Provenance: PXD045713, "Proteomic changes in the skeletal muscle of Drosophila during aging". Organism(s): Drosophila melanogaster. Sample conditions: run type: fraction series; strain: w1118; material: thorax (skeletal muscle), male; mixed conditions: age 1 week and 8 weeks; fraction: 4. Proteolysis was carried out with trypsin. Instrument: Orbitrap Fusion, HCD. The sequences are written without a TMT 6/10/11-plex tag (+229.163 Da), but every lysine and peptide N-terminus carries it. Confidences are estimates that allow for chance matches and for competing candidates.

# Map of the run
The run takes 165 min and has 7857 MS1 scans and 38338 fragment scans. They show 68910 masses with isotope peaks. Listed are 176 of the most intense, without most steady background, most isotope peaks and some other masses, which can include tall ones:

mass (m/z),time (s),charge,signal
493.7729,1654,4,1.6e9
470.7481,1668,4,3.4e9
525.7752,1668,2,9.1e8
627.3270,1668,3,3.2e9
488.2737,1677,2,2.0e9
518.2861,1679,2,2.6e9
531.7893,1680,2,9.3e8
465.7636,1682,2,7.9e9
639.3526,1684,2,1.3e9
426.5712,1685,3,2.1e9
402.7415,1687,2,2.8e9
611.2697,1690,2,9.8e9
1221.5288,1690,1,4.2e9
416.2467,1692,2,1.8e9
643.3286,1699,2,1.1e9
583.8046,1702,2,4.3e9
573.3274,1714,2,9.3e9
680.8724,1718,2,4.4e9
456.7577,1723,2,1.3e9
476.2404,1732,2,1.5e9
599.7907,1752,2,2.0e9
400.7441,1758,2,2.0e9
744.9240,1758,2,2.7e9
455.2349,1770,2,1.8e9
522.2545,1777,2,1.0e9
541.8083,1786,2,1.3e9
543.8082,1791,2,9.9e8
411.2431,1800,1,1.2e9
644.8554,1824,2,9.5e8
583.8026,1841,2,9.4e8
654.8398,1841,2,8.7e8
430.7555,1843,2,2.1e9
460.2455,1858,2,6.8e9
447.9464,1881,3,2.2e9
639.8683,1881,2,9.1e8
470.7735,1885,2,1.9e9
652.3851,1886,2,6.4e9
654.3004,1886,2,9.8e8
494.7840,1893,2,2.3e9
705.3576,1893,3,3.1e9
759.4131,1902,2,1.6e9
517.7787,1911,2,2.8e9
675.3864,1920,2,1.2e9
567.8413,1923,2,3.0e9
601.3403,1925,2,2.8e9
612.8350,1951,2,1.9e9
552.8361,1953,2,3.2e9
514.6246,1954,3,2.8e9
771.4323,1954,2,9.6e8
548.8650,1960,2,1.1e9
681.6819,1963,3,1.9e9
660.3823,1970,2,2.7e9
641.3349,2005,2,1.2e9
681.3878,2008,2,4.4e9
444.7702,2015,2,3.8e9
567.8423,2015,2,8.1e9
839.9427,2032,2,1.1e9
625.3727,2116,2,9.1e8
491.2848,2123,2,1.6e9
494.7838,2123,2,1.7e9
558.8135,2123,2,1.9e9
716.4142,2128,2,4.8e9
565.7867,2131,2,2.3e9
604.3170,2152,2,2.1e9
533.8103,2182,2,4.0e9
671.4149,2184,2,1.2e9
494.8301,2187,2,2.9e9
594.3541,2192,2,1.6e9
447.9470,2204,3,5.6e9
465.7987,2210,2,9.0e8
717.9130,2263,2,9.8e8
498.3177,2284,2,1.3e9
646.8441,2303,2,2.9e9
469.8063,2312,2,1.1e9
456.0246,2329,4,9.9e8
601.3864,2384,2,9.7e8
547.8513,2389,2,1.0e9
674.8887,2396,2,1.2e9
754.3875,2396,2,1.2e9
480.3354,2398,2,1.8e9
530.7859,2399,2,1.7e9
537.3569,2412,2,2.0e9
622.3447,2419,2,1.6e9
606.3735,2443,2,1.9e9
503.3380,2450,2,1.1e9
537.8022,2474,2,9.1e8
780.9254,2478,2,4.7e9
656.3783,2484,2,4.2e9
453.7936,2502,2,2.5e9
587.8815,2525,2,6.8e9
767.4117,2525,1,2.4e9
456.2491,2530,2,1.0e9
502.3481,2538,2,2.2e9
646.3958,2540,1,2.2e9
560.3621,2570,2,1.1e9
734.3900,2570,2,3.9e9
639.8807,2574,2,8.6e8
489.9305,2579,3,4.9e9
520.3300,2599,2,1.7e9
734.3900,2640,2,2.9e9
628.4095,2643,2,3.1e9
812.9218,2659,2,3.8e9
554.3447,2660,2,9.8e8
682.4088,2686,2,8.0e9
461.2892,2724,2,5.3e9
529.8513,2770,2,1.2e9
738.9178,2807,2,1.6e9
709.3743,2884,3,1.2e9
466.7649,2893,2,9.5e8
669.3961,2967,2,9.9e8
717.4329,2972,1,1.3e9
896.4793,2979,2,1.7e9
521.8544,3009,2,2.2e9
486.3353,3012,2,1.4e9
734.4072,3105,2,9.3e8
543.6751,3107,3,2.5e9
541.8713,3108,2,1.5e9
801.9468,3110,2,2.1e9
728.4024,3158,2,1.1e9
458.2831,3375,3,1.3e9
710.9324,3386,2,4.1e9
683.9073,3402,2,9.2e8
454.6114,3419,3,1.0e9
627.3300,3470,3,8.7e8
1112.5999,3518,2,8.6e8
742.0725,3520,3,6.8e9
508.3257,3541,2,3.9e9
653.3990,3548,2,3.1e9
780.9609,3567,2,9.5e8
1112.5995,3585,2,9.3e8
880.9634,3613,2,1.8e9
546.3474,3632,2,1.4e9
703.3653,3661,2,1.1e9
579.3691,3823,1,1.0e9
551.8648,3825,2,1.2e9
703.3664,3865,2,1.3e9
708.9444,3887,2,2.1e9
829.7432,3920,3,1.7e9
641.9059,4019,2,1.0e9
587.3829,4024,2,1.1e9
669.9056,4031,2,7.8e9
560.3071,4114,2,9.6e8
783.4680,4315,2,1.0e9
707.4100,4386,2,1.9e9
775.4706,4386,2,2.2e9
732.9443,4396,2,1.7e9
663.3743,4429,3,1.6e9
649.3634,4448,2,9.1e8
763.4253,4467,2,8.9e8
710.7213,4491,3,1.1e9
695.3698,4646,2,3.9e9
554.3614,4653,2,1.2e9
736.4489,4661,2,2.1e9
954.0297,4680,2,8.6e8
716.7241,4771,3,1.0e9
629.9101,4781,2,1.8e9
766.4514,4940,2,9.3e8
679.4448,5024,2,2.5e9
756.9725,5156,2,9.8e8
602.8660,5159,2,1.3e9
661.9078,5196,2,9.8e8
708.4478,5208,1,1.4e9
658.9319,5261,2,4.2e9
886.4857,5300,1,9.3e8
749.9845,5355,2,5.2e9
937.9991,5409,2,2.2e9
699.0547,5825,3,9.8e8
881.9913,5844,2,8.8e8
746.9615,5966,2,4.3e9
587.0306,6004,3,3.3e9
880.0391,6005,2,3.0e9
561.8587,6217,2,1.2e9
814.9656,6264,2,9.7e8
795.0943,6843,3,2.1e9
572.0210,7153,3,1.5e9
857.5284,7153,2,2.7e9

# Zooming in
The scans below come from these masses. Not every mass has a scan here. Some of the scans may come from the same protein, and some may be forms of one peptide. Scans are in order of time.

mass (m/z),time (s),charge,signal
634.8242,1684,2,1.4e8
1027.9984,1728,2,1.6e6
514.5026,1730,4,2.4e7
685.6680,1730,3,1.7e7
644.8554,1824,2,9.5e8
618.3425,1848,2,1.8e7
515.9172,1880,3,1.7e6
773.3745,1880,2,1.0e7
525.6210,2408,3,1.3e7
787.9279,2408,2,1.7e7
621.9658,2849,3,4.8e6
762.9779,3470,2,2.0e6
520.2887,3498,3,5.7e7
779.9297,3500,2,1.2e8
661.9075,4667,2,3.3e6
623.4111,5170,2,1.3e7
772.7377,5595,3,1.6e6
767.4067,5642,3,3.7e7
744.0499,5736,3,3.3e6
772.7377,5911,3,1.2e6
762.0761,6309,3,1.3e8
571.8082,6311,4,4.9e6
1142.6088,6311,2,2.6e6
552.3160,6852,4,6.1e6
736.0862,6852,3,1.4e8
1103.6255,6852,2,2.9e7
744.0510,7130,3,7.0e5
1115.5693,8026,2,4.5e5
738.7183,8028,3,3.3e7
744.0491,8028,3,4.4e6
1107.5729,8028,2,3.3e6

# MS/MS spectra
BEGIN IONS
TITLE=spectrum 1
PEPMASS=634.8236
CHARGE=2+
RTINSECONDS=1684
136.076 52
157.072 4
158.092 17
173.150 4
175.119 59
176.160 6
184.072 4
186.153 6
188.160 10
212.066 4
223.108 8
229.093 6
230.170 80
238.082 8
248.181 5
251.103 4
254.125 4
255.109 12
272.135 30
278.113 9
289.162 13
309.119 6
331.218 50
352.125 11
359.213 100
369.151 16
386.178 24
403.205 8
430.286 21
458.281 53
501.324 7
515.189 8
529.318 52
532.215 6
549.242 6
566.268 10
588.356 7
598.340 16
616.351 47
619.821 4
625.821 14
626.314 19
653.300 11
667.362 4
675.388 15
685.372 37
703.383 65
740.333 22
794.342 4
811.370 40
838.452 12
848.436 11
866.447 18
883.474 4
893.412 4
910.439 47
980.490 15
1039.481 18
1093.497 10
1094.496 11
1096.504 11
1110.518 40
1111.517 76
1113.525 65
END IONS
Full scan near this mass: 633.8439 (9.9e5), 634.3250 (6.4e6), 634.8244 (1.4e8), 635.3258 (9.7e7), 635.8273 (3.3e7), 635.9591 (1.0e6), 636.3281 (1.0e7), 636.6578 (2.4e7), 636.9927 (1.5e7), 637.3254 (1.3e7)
Assignments: 175.12: y1; 289.16: y2; 403.21: y3; 566.27: y4; 653.30: y5; 740.33: y6; 811.37: y7; 910.44: y8; 359.21: b1; 458.28: b2; 529.32: b3; 616.35: b4; 703.38: b5; 866.45: b6; 980.49: b7; 158.09: y1-NH3; 272.14: y2-NH3; 386.18: y3-NH3; 549.24: y4-NH3; 794.34: y7-NH3; 893.41: y8-NH3; 598.34: b4-H2O; 685.37: b5-H2O; 848.44: b6-H2O; 331.22: a1; 430.29: a2; 501.32: a3; 588.36: a4; 675.39: a5; 838.45: a6; 625.82: p-H2O^2; 626.31: p-NH3^2; 223.11: int SY-CO; 229.09: int NN; 251.10: int SY; 278.11: int YN; 136.08: imm Y; 230.17: whole tag
Rank 1: EVASSYNNR - 99%
Protein: UDP-glucuronosyltransferase (Ugt36E1, Q9VJ45)

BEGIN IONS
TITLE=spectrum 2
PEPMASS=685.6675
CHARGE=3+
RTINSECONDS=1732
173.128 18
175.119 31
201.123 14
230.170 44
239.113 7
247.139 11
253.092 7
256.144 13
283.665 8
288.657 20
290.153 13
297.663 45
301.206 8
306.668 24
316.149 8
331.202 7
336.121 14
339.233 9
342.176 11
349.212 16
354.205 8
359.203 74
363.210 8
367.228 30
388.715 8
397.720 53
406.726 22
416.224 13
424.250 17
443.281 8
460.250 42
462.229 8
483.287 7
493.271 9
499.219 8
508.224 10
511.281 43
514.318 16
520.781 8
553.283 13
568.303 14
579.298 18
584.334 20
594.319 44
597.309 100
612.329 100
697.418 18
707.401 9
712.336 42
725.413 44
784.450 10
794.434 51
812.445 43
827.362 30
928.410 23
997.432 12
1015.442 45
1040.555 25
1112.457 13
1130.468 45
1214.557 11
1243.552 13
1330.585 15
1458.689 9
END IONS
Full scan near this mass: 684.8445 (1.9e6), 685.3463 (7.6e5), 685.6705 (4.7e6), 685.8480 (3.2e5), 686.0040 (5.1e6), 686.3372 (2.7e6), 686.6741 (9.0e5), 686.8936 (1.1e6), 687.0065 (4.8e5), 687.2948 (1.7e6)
Assignments: 175.12: y1; 359.20: y3; 460.25: y4; 597.31: y5; 712.34: y6; 827.36: y7; 928.41: y8; 1015.44: y9; 508.22: y9^2; 1130.47: y10; 1243.55: y11; 1330.59: y12; 367.23: b1; 424.25: b2; 511.28: b3; 256.14: b3^2; 612.33: b4; 306.67: b4^2; 725.41: b5; 363.21: b5^2; 812.45: b6; 406.73: b6^2; 1040.56: b8; 520.78: b8^2; 1458.69: b12; 342.18: y3-NH3; 579.30: y5-H2O; 290.15: y5-H2O^2; 997.43: y9-H2O; 499.22: y9-H2O^2; 1112.46: y10-H2O; 493.27: b3-H2O; 247.14: b3-H2O^2; 594.32: b4-H2O; 297.66: b4-H2O^2; 707.40: b5-H2O; 354.21: b5-H2O^2; 794.43: b6-H2O; 397.72: b6-H2O^2; 339.23: a1; 483.29: a3; 584.33: a4; 697.42: a5; 784.45: a6; 173.13: int LS-CO; 201.12: int LS; 239.11: int HT; 253.09: int DH; 316.15: int SLD; 230.17: whole tag
Rank 1: HGSTLSLDSTDDHTPSR - 99%
Protein: Short stop, isoform H (shot, A1Z9J3)

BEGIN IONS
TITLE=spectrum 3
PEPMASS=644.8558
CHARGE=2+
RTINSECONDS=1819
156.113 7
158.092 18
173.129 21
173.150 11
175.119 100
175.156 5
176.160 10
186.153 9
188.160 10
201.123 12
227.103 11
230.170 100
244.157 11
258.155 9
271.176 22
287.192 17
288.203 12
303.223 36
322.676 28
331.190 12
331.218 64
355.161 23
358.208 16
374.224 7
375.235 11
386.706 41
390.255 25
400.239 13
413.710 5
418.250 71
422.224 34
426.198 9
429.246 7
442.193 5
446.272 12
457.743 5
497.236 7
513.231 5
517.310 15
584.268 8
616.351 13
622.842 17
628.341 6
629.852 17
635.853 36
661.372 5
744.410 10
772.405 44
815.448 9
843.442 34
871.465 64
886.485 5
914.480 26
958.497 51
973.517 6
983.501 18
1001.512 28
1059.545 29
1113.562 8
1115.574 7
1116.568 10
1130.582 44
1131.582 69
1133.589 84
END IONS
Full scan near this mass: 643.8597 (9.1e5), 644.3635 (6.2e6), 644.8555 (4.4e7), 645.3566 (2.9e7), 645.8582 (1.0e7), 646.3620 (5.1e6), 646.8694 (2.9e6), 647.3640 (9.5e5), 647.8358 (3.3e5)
Assignments: 175.12: y1; 288.20: y2; 375.24: y3; 446.27: y4; 517.31: y5; 871.47: y8; 958.50: y9; 331.22: b1; 418.25: b2; 772.41: b5; 843.44: b6; 914.48: b7; 1001.51: b8; 158.09: y1-NH3; 271.18: y2-NH3; 358.21: y3-NH3; 429.25: y4-NH3; 628.34: y6-NH3; 400.24: b2-H2O; 983.50: b8-H2O; 303.22: a1; 390.26: a2; 744.41: a5; 815.45: a6; 886.49: a7; 973.52: a8; 635.85: p-H2O^2; 173.13: int SI-CO; 201.12: int SI; 227.10: int PE; 355.16: int PEQ; 426.20: int PEQA; 442.19: int SPEQ; 497.24: int PEQAA; 584.27: int PEQAAS; 230.17: whole tag
Rank 1: TSPEQAASIR - 99%
Protein: Short stop, isoform H (shot, A1Z9J3)

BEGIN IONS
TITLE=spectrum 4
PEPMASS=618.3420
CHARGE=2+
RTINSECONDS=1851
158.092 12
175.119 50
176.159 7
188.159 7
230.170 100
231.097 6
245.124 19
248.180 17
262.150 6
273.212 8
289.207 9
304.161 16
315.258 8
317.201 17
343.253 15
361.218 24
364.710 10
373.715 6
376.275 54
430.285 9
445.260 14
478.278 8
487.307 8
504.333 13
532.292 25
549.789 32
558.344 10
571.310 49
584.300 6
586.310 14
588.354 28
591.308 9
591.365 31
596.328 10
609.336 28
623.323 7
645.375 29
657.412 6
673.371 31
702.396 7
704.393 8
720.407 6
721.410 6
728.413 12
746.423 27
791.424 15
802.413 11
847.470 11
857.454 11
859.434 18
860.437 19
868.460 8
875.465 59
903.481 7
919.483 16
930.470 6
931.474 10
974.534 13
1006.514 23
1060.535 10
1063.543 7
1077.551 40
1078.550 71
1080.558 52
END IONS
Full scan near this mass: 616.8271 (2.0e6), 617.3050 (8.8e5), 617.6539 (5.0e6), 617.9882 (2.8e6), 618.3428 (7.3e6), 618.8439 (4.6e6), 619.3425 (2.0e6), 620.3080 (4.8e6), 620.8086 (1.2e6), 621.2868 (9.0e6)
Assignments: 175.12: y1; 262.15: y2; 361.22: y3; 591.31: y5; 704.39: y6; 791.42: y7; 919.48: y8; 317.20: b1; 445.26: b2; 532.29: b3; 645.38: b4; 746.42: b5; 875.47: b6; 974.53: b7; 158.09: y1-NH3; 245.12: y2-NH3; 728.41: b5-H2O; 857.45: b6-H2O; 289.21: a1; 847.47: a6; 609.34: p-H2O^2; 230.17: whole tag
Rank 1: SQSLTEVSR - 99%
Protein: Isocitrate dehydrogenase (NAD(+)) 3 non-catalytic subunit gamma, isoform A (Idh3g, Q8MT18)

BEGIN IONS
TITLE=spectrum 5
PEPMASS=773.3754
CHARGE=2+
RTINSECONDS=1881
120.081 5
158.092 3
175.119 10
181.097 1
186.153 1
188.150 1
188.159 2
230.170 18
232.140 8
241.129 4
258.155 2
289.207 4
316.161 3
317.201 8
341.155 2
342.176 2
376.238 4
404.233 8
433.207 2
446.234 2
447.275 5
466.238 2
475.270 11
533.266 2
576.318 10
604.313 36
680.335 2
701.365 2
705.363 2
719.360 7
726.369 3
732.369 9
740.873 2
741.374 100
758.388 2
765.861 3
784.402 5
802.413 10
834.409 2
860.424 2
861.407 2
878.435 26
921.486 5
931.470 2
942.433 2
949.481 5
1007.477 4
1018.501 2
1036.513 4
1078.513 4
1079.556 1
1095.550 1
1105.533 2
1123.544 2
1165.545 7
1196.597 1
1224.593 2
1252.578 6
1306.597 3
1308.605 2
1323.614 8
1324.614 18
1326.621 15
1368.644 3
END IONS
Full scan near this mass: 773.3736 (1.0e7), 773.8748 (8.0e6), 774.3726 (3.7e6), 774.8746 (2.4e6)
Assignments: 175.12: y1; 942.43: y8; 317.20: b1; 404.23: b2; 475.27: b3; 604.31: b4; 701.37: b5; 802.41: b6; 949.48: b7; 1036.51: b8; 1123.54: b9; 1224.59: b10; 158.09: y1-NH3; 258.16: y2-CH4SO; 446.23: y4-CH4SO; 533.27: y5-CH4SO; 680.34: y6-CH4SO; 878.44: y8-CH4SO; 1007.48: y9-CH4SO; 1078.51: y10-CH4SO; 1165.55: y11-CH4SO; 784.40: b6-H2O; 931.47: b7-H2O; 1018.50: b8-H2O; 1105.53: b9-H2O; 289.21: a1; 376.24: a2; 447.28: a3; 576.32: a4; 921.49: a7; 1095.55: a9; 1196.60: a10; 741.37: p-CH4SO^2; 433.21: int PTFS; 120.08: imm F; 230.17: whole tag
Rank 1: SSAEPTFSSTM(+15.99)R - 99%
Protein: Short stop, isoform H (shot, A1Z9J3)

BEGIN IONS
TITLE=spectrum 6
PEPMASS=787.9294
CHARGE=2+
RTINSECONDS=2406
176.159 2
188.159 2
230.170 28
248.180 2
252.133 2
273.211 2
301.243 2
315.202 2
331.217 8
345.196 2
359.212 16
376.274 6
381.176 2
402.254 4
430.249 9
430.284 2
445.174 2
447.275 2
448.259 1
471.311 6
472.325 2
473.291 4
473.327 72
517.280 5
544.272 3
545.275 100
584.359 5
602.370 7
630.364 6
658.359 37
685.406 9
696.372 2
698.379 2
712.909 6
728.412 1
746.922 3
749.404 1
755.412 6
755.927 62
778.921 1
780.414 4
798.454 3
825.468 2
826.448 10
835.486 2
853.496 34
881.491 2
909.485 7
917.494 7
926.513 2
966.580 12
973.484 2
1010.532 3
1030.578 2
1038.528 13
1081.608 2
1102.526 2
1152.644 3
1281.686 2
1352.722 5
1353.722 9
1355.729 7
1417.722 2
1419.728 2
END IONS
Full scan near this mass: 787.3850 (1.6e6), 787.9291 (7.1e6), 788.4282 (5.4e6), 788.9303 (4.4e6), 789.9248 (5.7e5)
Assignments: 376.27: y1; 473.33: y2; 602.37: y3; 749.40: y4; 917.49: y6; 1030.58: y7; 359.21: b1; 430.25: b2; 545.28: b3; 658.36: b4; 755.41: b5; 826.45: b6; 973.48: b7; 1102.53: b8; 584.36: y3-H2O; 685.41: y4-CH4SO; 853.50: y6-CH4SO; 966.58: y7-CH4SO; 1081.61: y8-CH4SO; 1152.64: y9-CH4SO; 909.49: b7-CH4SO; 1038.53: b8-CH4SO; 331.22: a1; 402.25: a2; 517.28: a3; 630.36: a4; 798.45: a6; 755.93: p-CH4SO^2; 778.92: p-H2O^2; 445.17: int PAM(+15.99)E; 230.17: whole tag
Rank 1: EADLPAM(+15.99)EPK - 99%
Protein: Short stop, isoform H (shot, A1Z9J3)

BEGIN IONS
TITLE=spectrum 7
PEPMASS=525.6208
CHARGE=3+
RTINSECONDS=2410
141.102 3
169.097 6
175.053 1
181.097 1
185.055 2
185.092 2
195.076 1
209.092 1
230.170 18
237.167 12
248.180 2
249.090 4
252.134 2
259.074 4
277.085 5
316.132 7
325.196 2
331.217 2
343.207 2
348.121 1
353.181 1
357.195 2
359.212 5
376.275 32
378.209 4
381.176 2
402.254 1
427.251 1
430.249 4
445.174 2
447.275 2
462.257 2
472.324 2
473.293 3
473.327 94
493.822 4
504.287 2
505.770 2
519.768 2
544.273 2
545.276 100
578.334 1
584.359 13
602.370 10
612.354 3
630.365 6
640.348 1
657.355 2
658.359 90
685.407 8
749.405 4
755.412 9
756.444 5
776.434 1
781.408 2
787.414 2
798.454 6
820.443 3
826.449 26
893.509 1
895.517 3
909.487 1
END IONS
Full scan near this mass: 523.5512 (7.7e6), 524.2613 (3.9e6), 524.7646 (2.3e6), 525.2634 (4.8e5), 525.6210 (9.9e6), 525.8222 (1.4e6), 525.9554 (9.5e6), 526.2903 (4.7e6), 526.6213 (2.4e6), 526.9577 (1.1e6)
The same neutral mass as scan 6, in a different charge state and at about the same time. Recurring here: scan 6's b3, b4, b5, b6, y1, y2, y3 and y4.
Assignments: 376.28: y1; 473.33: y2; 237.17: y2^2; 602.37: y3; 749.41: y4; 820.44: y5; 359.21: b1; 430.25: b2; 545.28: b3; 658.36: b4; 755.41: b5; 826.45: b6; 584.36: y3-H2O; 685.41: y4-CH4SO; 756.44: y5-CH4SO; 640.35: b4-H2O; 909.49: b7-CH4SO; 331.22: a1; 402.25: a2; 630.37: a4; 798.45: a6; 504.29: p-CH4SO^3; 141.10: int PA-CO; 169.10: int PA; 249.09: int M(+15.99)E-CO; 259.07: int M(+15.99)E-H2O; 277.09: int M(+15.99)E; 316.13: int PAM(+15.99); 348.12: int AM(+15.99)E; 445.17: int PAM(+15.99)E; 230.17: whole tag
Rank 1: EADLPAM(+15.99)EPK - 99%
Protein: Short stop, isoform H (shot, A1Z9J3)

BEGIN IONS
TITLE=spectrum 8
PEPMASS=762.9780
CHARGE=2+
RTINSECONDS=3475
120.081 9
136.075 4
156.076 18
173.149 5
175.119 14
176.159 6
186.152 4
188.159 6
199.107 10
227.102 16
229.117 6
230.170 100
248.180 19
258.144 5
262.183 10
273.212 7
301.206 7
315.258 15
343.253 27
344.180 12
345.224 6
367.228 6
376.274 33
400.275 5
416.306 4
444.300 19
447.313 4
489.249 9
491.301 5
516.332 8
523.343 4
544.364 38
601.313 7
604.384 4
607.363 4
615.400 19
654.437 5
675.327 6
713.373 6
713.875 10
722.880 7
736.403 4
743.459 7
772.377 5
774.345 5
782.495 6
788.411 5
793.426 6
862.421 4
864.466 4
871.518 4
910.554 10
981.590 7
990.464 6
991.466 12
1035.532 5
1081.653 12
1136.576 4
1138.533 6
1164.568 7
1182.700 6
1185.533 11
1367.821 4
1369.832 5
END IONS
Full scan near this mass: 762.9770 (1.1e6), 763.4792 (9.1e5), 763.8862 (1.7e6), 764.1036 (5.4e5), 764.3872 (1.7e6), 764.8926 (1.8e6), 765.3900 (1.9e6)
Assignments: 376.27: y1; 447.31: y2; 544.36: y3; 615.40: y4; 743.46: y5; 871.52: y6; 1081.65: y8; 1182.70: y9; 343.25: b1; 444.30: b2; 654.44: b4; 782.50: b5; 910.55: b6; 981.59: b7; 523.34: b3-H2O; 315.26: a1; 416.31: a2; 230.17: whole tag
Rank 1: ITPLQQAPAK - 99%
Protein: PHD and RING finger domain-containing protein 1 (Dmel\CG2926, Q9VNE0)

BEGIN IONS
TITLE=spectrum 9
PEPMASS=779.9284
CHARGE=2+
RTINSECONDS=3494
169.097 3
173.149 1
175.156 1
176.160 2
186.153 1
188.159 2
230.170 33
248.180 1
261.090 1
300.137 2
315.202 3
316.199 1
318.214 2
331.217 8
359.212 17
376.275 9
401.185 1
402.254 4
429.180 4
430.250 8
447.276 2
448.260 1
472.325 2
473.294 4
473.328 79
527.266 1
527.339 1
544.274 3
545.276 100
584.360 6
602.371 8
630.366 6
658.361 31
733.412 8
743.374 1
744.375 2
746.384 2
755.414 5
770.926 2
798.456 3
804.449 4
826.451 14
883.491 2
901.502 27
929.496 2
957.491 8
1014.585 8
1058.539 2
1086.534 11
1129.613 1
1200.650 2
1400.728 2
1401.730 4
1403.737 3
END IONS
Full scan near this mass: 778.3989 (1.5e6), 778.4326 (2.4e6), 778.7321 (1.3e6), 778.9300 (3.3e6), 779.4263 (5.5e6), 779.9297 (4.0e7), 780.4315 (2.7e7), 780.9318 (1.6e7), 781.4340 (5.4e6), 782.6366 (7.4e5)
Against scan 7, the neutral mass is about 16.00 Da lighter. Recurring here: that scan's b2, b3, b4, b5, b6, y1, y2 and y3. Moved by the same mass: scan 7's y4 to 733.41, y5 to 804.45.
Assignments: 376.28: y1; 473.33: y2; 602.37: y3; 733.41: y4; 804.45: y5; 901.50: y6; 1014.59: y7; 1129.61: y8; 1200.65: y9; 359.21: b1; 430.25: b2; 545.28: b3; 658.36: b4; 755.41: b5; 826.45: b6; 957.49: b7; 1086.53: b8; 584.36: y3-H2O; 883.49: y6-H2O; 527.27: b3-H2O; 331.22: a1; 402.25: a2; 630.37: a4; 798.46: a6; 929.50: a7; 1058.54: a8; 770.93: p-H2O^2; 169.10: int PA; 261.09: int ME; 300.14: int PAM; 429.18: int PAME; 230.17: whole tag
Rank 1: EADLPAMEPK - 99%
Protein: Short stop, isoform H (shot, A1Z9J3)

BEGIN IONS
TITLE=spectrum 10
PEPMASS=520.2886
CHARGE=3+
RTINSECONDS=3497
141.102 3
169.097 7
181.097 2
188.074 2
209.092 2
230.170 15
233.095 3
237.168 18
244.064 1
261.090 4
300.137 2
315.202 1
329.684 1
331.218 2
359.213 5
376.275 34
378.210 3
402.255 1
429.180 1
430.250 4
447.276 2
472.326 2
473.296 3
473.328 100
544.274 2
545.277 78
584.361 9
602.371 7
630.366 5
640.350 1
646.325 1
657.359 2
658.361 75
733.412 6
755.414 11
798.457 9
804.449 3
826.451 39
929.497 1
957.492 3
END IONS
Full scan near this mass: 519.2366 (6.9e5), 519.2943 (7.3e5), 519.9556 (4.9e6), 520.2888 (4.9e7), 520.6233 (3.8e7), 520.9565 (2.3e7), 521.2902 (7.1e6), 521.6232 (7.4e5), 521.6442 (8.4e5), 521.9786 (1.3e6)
The same neutral mass as scan 9, at another charge and at about the same time. Shared peaks include that scan's b5, b6, b7, y1, y2, y3, y4 and y5.
Assignments: 376.28: y1; 473.33: y2; 237.17: y2^2; 602.37: y3; 733.41: y4; 804.45: y5; 359.21: b1; 430.25: b2; 545.28: b3; 658.36: b4; 755.41: b5; 826.45: b6; 957.49: b7; 584.36: y3-H2O; 640.35: b4-H2O; 331.22: a1; 402.26: a2; 630.37: a4; 798.46: a6; 929.50: a7; 141.10: int PA-CO; 169.10: int PA; 233.10: int ME-CO; 261.09: int ME; 300.14: int PAM; 429.18: int PAME; 230.17: whole tag
Rank 1: EADLPAMEPK - 99%
Protein: Short stop, isoform H (shot, A1Z9J3)

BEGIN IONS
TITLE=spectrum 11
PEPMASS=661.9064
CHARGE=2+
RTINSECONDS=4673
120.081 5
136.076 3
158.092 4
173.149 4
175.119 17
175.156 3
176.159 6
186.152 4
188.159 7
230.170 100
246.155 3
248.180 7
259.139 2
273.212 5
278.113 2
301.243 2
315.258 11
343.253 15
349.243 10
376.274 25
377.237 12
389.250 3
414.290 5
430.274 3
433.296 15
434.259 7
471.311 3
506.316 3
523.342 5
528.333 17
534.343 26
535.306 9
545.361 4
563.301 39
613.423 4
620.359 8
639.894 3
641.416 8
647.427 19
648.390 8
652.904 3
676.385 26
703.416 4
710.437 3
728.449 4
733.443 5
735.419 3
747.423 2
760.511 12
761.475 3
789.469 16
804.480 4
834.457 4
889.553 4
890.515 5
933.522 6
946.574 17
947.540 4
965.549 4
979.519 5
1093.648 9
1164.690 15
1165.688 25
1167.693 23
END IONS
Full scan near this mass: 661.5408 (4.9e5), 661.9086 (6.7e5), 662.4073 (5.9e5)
Assignments: 376.27: y1; 433.30: y2; 534.34: y3; 647.43: y4; 760.51: y5; 889.55: y6; 946.57: y7; 377.24: b1; 434.26: b2; 563.30: b3; 676.39: b4; 789.47: b5; 890.52: b6; 947.54: b7; 349.24: a1; 535.31: a3; 648.39: a4; 761.48: a5; 652.90: p-H2O^2; 120.08: imm F; 230.17: whole tag
Rank 1: FGEIITGK - 99%
Protein: Putative inactive tyrosine-protein kinase Wsck (Wsck, P83097)
Further peaks fit a co-eluting peptide: LYNIAEITR (2+, m/z 661.39): 175.12: y1; 389.25: y3; 506.32: b2; 620.36: b3; 733.44: b4; 804.48: b5; 933.52: b6; 979.52: y8

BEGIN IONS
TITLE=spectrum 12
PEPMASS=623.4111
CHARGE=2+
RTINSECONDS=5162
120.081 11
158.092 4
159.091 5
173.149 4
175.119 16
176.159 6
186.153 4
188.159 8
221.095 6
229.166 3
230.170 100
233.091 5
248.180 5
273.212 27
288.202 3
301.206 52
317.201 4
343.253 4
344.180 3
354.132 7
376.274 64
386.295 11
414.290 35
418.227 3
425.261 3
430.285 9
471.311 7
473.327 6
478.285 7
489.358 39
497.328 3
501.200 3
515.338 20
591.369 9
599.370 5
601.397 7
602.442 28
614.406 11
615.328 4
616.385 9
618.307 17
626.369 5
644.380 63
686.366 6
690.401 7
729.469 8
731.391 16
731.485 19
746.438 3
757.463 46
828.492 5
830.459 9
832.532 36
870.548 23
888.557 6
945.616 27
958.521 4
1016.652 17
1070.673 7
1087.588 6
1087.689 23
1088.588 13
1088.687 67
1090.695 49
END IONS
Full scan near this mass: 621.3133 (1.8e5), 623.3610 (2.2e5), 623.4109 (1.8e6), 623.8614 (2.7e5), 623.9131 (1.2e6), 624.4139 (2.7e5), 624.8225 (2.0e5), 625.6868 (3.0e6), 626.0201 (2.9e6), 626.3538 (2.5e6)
Assignments: 376.27: y1; 489.36: y2; 602.44: y3; 731.49: y4; 832.53: y5; 945.62: y6; 301.21: b1; 414.29: b2; 515.34: b3; 644.38: b4; 757.46: b5; 870.55: b6; 497.33: b3-H2O; 626.37: b4-H2O; 273.21: a1; 386.30: a2; 616.39: a4; 729.47: a5; 614.41: p-H2O^2; 344.18: int LTE; 230.17: whole tag
Rank 1: ALTEILK - 99%
Protein: UDP-glucuronosyltransferase (Ugt36E1, Q9VJ45)

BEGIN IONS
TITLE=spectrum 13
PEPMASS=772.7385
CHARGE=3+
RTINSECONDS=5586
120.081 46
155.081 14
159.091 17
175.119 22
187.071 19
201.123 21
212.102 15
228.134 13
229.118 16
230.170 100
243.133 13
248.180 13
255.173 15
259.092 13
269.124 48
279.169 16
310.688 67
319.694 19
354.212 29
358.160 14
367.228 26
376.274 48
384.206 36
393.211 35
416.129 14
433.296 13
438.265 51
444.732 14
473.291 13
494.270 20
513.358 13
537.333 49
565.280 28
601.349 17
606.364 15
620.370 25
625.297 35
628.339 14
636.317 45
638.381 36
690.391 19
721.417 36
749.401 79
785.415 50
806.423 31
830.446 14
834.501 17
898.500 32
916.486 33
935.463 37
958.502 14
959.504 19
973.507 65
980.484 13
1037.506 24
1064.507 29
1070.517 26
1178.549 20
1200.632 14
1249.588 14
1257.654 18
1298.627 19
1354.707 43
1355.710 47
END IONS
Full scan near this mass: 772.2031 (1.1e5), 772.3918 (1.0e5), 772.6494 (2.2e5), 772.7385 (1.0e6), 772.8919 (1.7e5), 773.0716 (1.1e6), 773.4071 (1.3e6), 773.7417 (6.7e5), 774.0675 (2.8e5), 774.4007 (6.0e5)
Assignments: 175.12: y1; 494.27: y4; 980.48: y8; 1037.51: y9; 367.23: b1; 438.27: b2; 537.33: b3; 638.38: b4; 319.69: b4^2; 785.42: b5; 393.21: b5^2; 898.50: b6; 690.39: y6-CH4SO; 916.49: y8-CH4SO; 973.51: y9-CH4SO; 1200.63: y12-CH4SO; 1257.65: y13-CH4SO; 1354.71: y14-CH4SO; 620.37: b4-H2O; 310.69: b4-H2O^2; 721.42: b5-CH4SO; 384.21: b5-H2O^2; 834.50: b6-CH4SO; 212.10: int PGG; 228.13: int GGI; 269.12: int PGGG; 230.17: whole tag; 1355.71: y14-CH4SO isotope
Rank 1: HAVTM(+15.99)LPGGGIGPELM(+15.99)GYVR - 99%
Protein: Isocitrate dehydrogenase (NAD(+)) 3 non-catalytic subunit gamma, isoform A (Idh3g, Q8MT18)

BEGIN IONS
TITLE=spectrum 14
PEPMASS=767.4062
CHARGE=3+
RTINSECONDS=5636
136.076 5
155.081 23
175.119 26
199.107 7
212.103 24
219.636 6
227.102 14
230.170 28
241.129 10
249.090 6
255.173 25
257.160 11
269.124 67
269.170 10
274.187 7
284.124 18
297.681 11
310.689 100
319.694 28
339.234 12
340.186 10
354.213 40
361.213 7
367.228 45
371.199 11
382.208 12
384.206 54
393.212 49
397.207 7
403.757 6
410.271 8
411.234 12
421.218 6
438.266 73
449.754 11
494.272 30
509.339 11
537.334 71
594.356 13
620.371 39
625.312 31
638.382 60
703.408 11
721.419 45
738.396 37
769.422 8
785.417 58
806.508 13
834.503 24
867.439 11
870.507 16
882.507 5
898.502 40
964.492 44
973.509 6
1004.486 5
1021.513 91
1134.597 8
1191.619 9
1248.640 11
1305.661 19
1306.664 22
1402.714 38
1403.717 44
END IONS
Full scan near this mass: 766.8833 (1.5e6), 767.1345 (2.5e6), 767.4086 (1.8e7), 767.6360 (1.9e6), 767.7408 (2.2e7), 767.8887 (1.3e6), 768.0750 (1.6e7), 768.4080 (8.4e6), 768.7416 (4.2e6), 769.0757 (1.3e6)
Compared with scan 13, the neutral mass is about 16.00 Da lighter. The peaks in common include that scan's b3, b4, b4^2, b5, b5^2, b6, y1 and y4. Moved by the same mass: that scan's y8 to 964.49, y9 to 1021.51.
Assignments: 175.12: y1; 274.19: y2; 494.27: y4; 625.31: y5; 738.40: y6; 867.44: y7; 964.49: y8; 1021.51: y9; 1134.60: y10; 1191.62: y11; 1248.64: y12; 1305.66: y13; 1402.71: y14; 367.23: b1; 438.27: b2; 219.64: b2^2; 537.33: b3; 269.17: b3^2; 638.38: b4; 319.69: b4^2; 785.42: b5; 393.21: b5^2; 898.50: b6; 449.75: b6^2; 257.16: y2-NH3; 1004.49: y9-NH3; 620.37: b4-H2O; 310.69: b4-H2O^2; 721.42: b5-CH4SO; 384.21: b5-H2O^2; 834.50: b6-CH4SO; 339.23: a1; 410.27: a2; 509.34: a3; 870.51: a6; 155.08: int PG; 199.11: int PE-CO; 212.10: int PGG; 227.10: int PE; 249.09: int TM(+15.99); 269.12: int PGGG; 284.12: int GPE; 340.19: int PEL; 382.21: int PGGGI; 397.21: int IGPE; 136.08: imm Y; 230.17: whole tag; 1306.66: y13 isotope; 1403.72: y14 isotope
Rank 1: HAVTM(+15.99)LPGGGIGPELMGYVR - 99%
Protein: Isocitrate dehydrogenase (NAD(+)) 3 non-catalytic subunit gamma, isoform A (Idh3g, Q8MT18)

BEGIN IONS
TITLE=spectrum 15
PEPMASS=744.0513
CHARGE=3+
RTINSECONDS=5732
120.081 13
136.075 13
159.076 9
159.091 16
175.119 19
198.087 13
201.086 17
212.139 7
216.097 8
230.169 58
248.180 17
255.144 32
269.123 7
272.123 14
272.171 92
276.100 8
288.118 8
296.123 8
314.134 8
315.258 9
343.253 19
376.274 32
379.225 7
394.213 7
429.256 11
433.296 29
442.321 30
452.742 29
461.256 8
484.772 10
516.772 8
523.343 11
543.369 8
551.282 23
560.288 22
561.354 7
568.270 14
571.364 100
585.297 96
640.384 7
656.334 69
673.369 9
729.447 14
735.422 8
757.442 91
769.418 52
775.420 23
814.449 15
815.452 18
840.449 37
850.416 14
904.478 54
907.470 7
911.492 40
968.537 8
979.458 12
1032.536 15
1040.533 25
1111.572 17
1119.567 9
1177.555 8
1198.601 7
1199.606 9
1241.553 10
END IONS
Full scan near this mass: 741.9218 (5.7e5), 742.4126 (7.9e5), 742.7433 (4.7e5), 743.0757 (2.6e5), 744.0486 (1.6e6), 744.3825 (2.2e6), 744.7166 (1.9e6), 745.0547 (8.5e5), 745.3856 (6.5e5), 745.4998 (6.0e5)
Assignments: 175.12: y1; 272.17: y2; 585.30: y5; 656.33: y6; 769.42: y7; 840.45: y8; 911.49: y9; 1040.53: y10; 1111.57: y11; 1198.60: y12; 343.25: b1; 442.32: b2; 571.36: b3; 757.44: b4; 904.48: b5; 1032.54: b6; 1119.57: b7; 255.14: y2-NH3; 568.27: y5-NH3; 968.54: b6-CH4SO; 315.26: a1; 543.37: a3; 729.45: a4; 159.08: int SA; 198.09: int QS-H2O; 201.09: int AE; 216.10: int QS; 272.12: int AEA; 276.10: int M(+15.99)Q; 288.12: int SAE; 296.12: int PSE-H2O; 314.13: int PSE; 159.09: imm W; 230.17: whole tag; 1199.61: y12 isotope
Rank 1: LVEWM(+15.99)QSAEAALAPSEPR - 99%
Protein: Short stop, isoform H (shot, A1Z9J3)

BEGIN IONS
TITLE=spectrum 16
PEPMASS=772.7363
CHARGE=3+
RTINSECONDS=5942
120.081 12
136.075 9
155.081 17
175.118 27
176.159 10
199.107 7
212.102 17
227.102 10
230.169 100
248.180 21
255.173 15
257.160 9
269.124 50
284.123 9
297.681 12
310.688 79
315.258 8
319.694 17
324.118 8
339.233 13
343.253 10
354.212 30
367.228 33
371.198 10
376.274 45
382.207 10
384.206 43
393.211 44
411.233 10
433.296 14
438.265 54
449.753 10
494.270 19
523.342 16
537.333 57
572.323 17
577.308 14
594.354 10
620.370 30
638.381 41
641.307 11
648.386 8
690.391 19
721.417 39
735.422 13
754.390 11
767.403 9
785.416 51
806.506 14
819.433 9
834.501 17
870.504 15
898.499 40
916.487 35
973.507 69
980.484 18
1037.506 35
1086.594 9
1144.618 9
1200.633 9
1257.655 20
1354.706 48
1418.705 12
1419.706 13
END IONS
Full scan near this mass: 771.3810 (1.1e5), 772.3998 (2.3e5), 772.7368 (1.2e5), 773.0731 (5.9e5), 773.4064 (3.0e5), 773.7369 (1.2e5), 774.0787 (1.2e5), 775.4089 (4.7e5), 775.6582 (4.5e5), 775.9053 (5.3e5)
The same precursor as scan 13, but 6 min later. Recurring here: scan 13's b4^2, b5, b5^2, b6, y1, y4, y8 and y9.
Assignments: 175.12: y1; 494.27: y4; 641.31: y5; 754.39: y6; 980.48: y8; 1037.51: y9; 1418.71: y14; 367.23: b1; 438.27: b2; 537.33: b3; 638.38: b4; 319.69: b4^2; 785.42: b5; 393.21: b5^2; 898.50: b6; 449.75: b6^2; 257.16: y2-NH3; 577.31: y5-CH4SO; 690.39: y6-CH4SO; 819.43: y7-CH4SO; 916.49: y8-CH4SO; 973.51: y9-CH4SO; 1086.59: y10-CH4SO; 1200.63: y12-CH4SO; 1257.66: y13-CH4SO; 1354.71: y14-CH4SO; 620.37: b4-H2O; 310.69: b4-H2O^2; 721.42: b5-CH4SO; 767.40: b5-H2O; 384.21: b5-H2O^2; 834.50: b6-CH4SO; 339.23: a1; 870.50: a6; 155.08: int PG; 199.11: int PE-CO; 212.10: int PGG; 227.10: int PE; 269.12: int PGGG; 284.12: int GPE; 382.21: int PGGGI; 136.08: imm Y; 230.17: whole tag; 1419.71: y14 isotope
Rank 1: HAVTM(+15.99)LPGGGIGPELM(+15.99)GYVR - 99%
Protein: Isocitrate dehydrogenase (NAD(+)) 3 non-catalytic subunit gamma, isoform A (Idh3g, Q8MT18)

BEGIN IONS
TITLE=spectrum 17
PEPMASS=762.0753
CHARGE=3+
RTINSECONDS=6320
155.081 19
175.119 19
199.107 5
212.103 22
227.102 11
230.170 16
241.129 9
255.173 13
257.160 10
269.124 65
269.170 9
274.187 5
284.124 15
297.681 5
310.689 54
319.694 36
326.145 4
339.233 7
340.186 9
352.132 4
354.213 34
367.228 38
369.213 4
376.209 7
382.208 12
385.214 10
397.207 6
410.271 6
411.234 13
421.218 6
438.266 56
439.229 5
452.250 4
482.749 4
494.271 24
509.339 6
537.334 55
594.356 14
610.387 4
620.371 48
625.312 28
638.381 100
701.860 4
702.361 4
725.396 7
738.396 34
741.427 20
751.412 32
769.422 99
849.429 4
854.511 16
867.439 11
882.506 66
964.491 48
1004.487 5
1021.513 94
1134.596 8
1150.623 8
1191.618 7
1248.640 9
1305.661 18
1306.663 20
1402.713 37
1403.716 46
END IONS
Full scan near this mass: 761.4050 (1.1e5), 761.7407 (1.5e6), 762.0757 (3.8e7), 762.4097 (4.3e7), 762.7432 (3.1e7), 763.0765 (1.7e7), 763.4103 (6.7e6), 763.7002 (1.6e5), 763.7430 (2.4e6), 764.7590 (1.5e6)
Compared with scan 14, this peptide measures about 15.99 Da lighter. Shared peaks include scan 14's y7, y8, y9, y10, y11, y12, y13 and y14. Moved by the same mass, divided by the ion's charge: that scan's b5 to 769.42, b5^2 to 385.21, b6 to 882.51.
Assignments: 175.12: y1; 274.19: y2; 494.27: y4; 625.31: y5; 738.40: y6; 867.44: y7; 964.49: y8; 482.75: y8^2; 1021.51: y9; 1134.60: y10; 1191.62: y11; 1248.64: y12; 1305.66: y13; 1402.71: y14; 701.86: y14^2; 367.23: b1; 438.27: b2; 537.33: b3; 269.17: b3^2; 638.38: b4; 319.69: b4^2; 769.42: b5; 385.21: b5^2; 882.51: b6; 1150.62: b10; 257.16: y2-NH3; 849.43: y7-H2O; 1004.49: y9-NH3; 620.37: b4-H2O; 310.69: b4-H2O^2; 751.41: b5-H2O; 376.21: b5-H2O^2; 339.23: a1; 410.27: a2; 509.34: a3; 610.39: a4; 741.43: a5; 854.51: a6; 155.08: int PG; 199.11: int PE-CO; 212.10: int PGG; 227.10: int PE; 269.12: int PGGG; 284.12: int GPE; 340.19: int PEL; 352.13: int MGY; 382.21: int PGGGI; 397.21: int IGPE; 439.23: int PGGGIG; 230.17: whole tag; 702.36: y14^2 isotope; 1306.66: y13 isotope; 1403.72: y14 isotope
Rank 1: HAVTMLPGGGIGPELMGYVR - 99%
Protein: Isocitrate dehydrogenase (NAD(+)) 3 non-catalytic subunit gamma, isoform A (Idh3g, Q8MT18)

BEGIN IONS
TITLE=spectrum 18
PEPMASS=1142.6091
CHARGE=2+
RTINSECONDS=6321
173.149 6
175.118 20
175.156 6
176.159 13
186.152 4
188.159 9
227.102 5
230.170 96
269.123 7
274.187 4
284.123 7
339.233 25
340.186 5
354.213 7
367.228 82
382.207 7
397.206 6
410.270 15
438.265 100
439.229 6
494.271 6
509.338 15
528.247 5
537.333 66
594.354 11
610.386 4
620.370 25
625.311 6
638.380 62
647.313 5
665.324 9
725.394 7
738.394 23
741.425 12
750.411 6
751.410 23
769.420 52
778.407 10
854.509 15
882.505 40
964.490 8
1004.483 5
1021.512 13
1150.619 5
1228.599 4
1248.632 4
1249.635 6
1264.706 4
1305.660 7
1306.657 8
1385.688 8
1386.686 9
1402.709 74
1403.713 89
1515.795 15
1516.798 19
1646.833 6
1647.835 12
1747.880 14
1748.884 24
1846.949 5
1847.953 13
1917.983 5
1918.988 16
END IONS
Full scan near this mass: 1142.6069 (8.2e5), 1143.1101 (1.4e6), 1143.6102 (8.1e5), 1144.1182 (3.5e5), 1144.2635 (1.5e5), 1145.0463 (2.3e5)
The same neutral mass as scan 17, at another charge and at about the same time. Shared peaks include that scan's y4, y5, y6, y8, y9, y12, y13 and y14.
Assignments: 175.12: y1; 274.19: y2; 494.27: y4; 625.31: y5; 738.39: y6; 964.49: y8; 1021.51: y9; 1248.63: y12; 1305.66: y13; 1402.71: y14; 1515.80: y15; 1646.83: y16; 1747.88: y17; 1846.95: y18; 1917.98: y19; 367.23: b1; 438.27: b2; 537.33: b3; 638.38: b4; 769.42: b5; 882.51: b6; 1150.62: b10; 1847.95: b17; 1004.48: y9-NH3; 1385.69: y14-NH3; 620.37: b4-H2O; 751.41: b5-H2O; 339.23: a1; 410.27: a2; 509.34: a3; 610.39: a4; 741.43: a5; 854.51: a6; 227.10: int PE; 269.12: int PGGG; 284.12: int GPE; 340.19: int PEL; 382.21: int PGGGI; 397.21: int IGPE; 439.23: int PGGGIG; 528.25: int PELMG; 230.17: whole tag; 1249.64: y12 isotope; 1306.66: y13 isotope; 1386.69: y14-NH3 isotope; 1403.71: y14 isotope; 1516.80: y15 isotope; 1647.84: y16 isotope; 1748.88: y17 isotope
Rank 1: HAVTMLPGGGIGPELMGYVR - 99%
Protein: Isocitrate dehydrogenase (NAD(+)) 3 non-catalytic subunit gamma, isoform A (Idh3g, Q8MT18)

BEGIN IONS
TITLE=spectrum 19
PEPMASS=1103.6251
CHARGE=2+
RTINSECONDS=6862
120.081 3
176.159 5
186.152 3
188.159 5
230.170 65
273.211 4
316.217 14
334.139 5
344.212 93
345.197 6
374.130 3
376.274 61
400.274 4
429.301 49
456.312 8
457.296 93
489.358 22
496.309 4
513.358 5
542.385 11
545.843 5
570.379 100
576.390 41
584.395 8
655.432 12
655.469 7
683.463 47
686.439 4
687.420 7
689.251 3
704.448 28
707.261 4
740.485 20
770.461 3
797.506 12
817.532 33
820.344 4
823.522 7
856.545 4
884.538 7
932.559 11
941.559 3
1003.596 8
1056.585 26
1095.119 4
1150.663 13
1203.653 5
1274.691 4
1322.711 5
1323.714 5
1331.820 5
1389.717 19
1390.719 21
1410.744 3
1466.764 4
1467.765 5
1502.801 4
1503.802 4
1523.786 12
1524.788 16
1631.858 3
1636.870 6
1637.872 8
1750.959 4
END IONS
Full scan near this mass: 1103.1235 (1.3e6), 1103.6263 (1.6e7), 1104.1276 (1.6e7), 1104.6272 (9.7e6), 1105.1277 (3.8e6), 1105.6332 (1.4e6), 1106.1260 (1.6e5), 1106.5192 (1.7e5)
Assignments: 376.27: y1; 489.36: y2; 576.39: y3; 704.45: y4; 817.53: y5; 932.56: y6; 1003.60: y7; 1150.66: y8; 1322.71: y10; 1466.76: y12; 1523.79: y13; 1636.87: y14; 344.21: b1; 457.30: b2; 570.38: b3; 683.46: b4; 740.49: b5; 797.51: b6; 884.54: b7; 941.56: b8; 1056.59: b9; 1203.65: b10; 1274.69: b11; 1389.72: b12; 1502.80: b13; 686.44: y4-H2O; 687.42: y4-NH3; 316.22: a1; 429.30: a2; 542.39: a3; 655.47: a4; 856.55: a7; 1095.12: p-NH3^2; 334.14: int DFA; 120.08: imm F; 230.17: whole tag; 1323.71: y10 isotope; 1390.72: b12 isotope; 1467.77: y12 isotope; 1503.80: b13 isotope; 1524.79: y13 isotope; 1637.87: y14 isotope
Rank 1: NILLGGSGDFADIQSIK - 99%
Protein: Proteasome subunit beta type-4 (Prosbeta7, Q9VNA5)

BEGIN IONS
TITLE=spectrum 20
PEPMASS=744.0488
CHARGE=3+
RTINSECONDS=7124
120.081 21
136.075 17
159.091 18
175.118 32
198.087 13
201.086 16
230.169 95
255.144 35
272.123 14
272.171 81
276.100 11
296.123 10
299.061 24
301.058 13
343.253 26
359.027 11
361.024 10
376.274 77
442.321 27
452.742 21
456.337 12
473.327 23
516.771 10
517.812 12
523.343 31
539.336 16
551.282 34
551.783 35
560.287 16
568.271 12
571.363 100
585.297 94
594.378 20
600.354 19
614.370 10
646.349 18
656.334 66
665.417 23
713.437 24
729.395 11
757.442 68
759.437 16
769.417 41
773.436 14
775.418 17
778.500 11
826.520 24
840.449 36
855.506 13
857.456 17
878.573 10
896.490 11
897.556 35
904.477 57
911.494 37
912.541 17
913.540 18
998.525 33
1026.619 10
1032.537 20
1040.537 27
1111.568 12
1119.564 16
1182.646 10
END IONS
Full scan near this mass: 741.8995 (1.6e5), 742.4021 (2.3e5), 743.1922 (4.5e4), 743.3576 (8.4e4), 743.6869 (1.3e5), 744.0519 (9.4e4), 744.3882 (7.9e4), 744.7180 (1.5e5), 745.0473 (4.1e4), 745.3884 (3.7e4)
The same precursor as scan 15, but 23 min later. The peaks in common include scan 15's y2, y5, y6, y7, y8, y9, y10 and y11.
Assignments: 175.12: y1; 272.17: y2; 585.30: y5; 656.33: y6; 769.42: y7; 840.45: y8; 911.49: y9; 1040.54: y10; 1111.57: y11; 343.25: b1; 442.32: b2; 571.36: b3; 757.44: b4; 904.48: b5; 1032.54: b6; 1119.56: b7; 255.14: y2-NH3; 568.27: y5-NH3; 201.09: int AE; 272.12: int AEA; 276.10: int M(+15.99)Q; 159.09: imm W; 230.17: whole tag
Rank 1: LVEWM(+15.99)QSAEAALAPSEPR - 99%
Protein: Short stop, isoform H (shot, A1Z9J3)

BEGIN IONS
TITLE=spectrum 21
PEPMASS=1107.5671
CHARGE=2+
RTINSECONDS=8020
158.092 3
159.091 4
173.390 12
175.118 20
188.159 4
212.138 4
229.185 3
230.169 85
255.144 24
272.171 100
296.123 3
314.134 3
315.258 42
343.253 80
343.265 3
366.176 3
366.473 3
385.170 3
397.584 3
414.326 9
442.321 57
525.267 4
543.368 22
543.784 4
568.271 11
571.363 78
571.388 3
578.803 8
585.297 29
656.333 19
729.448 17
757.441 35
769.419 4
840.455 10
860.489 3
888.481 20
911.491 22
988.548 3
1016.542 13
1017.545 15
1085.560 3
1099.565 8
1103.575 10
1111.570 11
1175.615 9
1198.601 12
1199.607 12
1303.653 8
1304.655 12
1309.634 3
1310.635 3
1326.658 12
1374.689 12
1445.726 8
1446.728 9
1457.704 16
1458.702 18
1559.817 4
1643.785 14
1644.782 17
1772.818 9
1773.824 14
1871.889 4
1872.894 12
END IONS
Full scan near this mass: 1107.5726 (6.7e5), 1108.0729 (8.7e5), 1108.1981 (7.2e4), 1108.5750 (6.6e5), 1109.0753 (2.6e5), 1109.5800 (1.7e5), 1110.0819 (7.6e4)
Relative to scan 20, the neutral mass is about 16.00 Da lighter. Recurring here: that scan's y1, y2, y5, y6, y7, y8, y9 and y11. Moved by the same mass: that scan's b5 to 888.48, b6 to 1016.54, b7 to 1103.58.
Assignments: 175.12: y1; 272.17: y2; 585.30: y5; 656.33: y6; 769.42: y7; 840.46: y8; 911.49: y9; 1111.57: y11; 1198.60: y12; 1326.66: y13; 1457.70: y14; 1643.79: y15; 1772.82: y16; 1871.89: y17; 343.25: b1; 442.32: b2; 571.36: b3; 757.44: b4; 888.48: b5; 1016.54: b6; 1103.58: b7; 1303.65: b9; 1374.69: b10; 1445.73: b11; 158.09: y1-NH3; 255.14: y2-NH3; 568.27: y5-NH3; 1309.63: y13-NH3; 1085.56: b7-H2O; 315.26: a1; 414.33: a2; 543.37: a3; 729.45: a4; 860.49: a5; 988.55: a6; 296.12: int PSE-H2O; 314.13: int PSE; 385.17: int APSE; 159.09: imm W; 230.17: whole tag; 1017.55: b6 isotope; 1199.61: y12 isotope; 1304.66: b9 isotope; 1310.64: y13-NH3 isotope; 1446.73: b11 isotope; 1458.70: y14 isotope; 1644.78: y15 isotope; 1773.82: y16 isotope
Rank 1: LVEWMQSAEAALAPSEPR - 90%
Protein: Short stop, isoform H (shot, A1Z9J3)

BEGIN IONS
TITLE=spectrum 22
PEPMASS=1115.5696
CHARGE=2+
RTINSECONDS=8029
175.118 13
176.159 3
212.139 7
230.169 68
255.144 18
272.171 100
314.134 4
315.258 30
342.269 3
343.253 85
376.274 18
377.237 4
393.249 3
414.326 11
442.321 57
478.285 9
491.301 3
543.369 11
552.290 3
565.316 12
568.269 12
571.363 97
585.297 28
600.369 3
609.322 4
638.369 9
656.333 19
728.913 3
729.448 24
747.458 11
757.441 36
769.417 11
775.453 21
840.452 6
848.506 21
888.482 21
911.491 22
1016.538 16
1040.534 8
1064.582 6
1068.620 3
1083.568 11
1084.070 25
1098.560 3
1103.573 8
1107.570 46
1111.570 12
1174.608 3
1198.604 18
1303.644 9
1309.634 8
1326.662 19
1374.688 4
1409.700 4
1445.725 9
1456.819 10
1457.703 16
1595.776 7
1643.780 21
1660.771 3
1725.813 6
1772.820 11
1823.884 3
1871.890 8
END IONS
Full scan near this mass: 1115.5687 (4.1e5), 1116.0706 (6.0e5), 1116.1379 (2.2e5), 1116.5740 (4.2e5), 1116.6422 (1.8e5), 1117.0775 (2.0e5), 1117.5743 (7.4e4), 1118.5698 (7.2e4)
Same neutral mass as scan 20, in a different charge state, but 15 min later. Shared peaks include that scan's y2, y5, y6, y7, y8, y9, y10 and y11.
Assignments: 175.12: y1; 272.17: y2; 585.30: y5; 656.33: y6; 769.42: y7; 840.45: y8; 911.49: y9; 1040.53: y10; 1111.57: y11; 1198.60: y12; 1326.66: y13; 343.25: b1; 442.32: b2; 571.36: b3; 757.44: b4; 255.14: y2-NH3; 568.27: y5-NH3; 1309.63: y13-NH3; 1409.70: y14-CH4SO; 1595.78: y15-CH4SO; 1823.88: y17-CH4SO; 315.26: a1; 414.33: a2; 543.37: a3; 729.45: a4; 1083.57: p-CH4SO^2; 314.13: int PSE; 230.17: whole tag; 1084.07: p-CH4SO^2 isotope
Rank 1: LVEWM(+15.99)QSAEAALAPSEPR - 99%
Protein: Short stop, isoform H (shot, A1Z9J3)
Further peaks fit a co-eluting peptide: FTSPLPPVVSEPIFDK (2+, m/z 1116.14): 376.27: y1; 478.29: b2; 491.30: y2; 565.32: b3; 638.37: y3; 775.45: b5; 848.51: y5; 1064.58: y7; 1068.62: b8; 1456.82: y11

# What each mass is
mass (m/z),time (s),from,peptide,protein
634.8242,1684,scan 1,EVASSYNNR,Ugt36E1
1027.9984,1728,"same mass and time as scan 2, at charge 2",HGSTLSLDSTDDHTPSR,shot
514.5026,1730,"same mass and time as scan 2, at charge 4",HGSTLSLDSTDDHTPSR,shot
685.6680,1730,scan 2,HGSTLSLDSTDDHTPSR,shot
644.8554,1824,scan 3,TSPEQAASIR,shot
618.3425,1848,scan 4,SQSLTEVSR,Idh3g
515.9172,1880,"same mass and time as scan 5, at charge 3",SSAEPTFSSTM(+15.99)R,shot
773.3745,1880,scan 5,SSAEPTFSSTM(+15.99)R,shot
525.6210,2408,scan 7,EADLPAM(+15.99)EPK,shot
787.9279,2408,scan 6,EADLPAM(+15.99)EPK,shot
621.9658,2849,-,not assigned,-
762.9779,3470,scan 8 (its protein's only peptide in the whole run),ITPLQQAPAK,PHD and RING finger domain-containing protein 1 (Q9VNE0) (rests on one peptide)
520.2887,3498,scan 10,EADLPAMEPK,shot
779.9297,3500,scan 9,EADLPAMEPK,shot
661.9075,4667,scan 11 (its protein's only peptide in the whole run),FGEIITGK,Wsck (rests on one peptide)
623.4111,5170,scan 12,ALTEILK,Ugt36E1
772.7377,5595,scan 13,HAVTM(+15.99)LPGGGIGPELM(+15.99)GYVR,Idh3g
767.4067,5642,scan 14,HAVTM(+15.99)LPGGGIGPELMGYVR,Idh3g
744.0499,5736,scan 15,LVEWM(+15.99)QSAEAALAPSEPR,shot
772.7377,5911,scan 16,HAVTM(+15.99)LPGGGIGPELM(+15.99)GYVR,Idh3g
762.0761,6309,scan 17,HAVTMLPGGGIGPELMGYVR,Idh3g
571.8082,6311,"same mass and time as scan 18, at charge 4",HAVTMLPGGGIGPELMGYVR,Idh3g
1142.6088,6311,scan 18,HAVTMLPGGGIGPELMGYVR,Idh3g
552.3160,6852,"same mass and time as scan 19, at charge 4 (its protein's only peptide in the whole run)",NILLGGSGDFADIQSIK,Prosbeta7 (rests on one peptide)
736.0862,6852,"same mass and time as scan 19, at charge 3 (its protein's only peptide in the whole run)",NILLGGSGDFADIQSIK,Prosbeta7 (rests on one peptide)
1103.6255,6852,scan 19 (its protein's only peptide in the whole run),NILLGGSGDFADIQSIK,Prosbeta7 (rests on one peptide)
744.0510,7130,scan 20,LVEWM(+15.99)QSAEAALAPSEPR,shot
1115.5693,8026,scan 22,LVEWM(+15.99)QSAEAALAPSEPR,shot
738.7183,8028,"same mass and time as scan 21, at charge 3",LVEWMQSAEAALAPSEPR,shot
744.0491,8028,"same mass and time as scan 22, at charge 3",LVEWM(+15.99)QSAEAALAPSEPR,shot
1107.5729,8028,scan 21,LVEWMQSAEAALAPSEPR,shot

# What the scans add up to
- Scans 1 and 12: 2 peptides of UDP-glucuronosyltransferase (Ugt36E1, Q9VJ45). These scans cover residues 120-126 and 432-440 of its 517 residues.
- Scans 2, 3, 5, 6, 7, 9, 10, 15, 20, 21 and 22: 5 peptides of Short stop, isoform H (shot, A1Z9J3). These scans cover residues 6891-6908, 7003-7012, 7489-7498, 8666-8682 and 8777-8788 of its 8805 residues.
- Scans 4, 13, 14, 16, 17 and 18: 2 peptides of Isocitrate dehydrogenase (NAD(+)) 3 non-catalytic subunit gamma, isoform A (Idh3g, Q8MT18). These scans cover residues 58-77 and 126-134 of its 402 residues.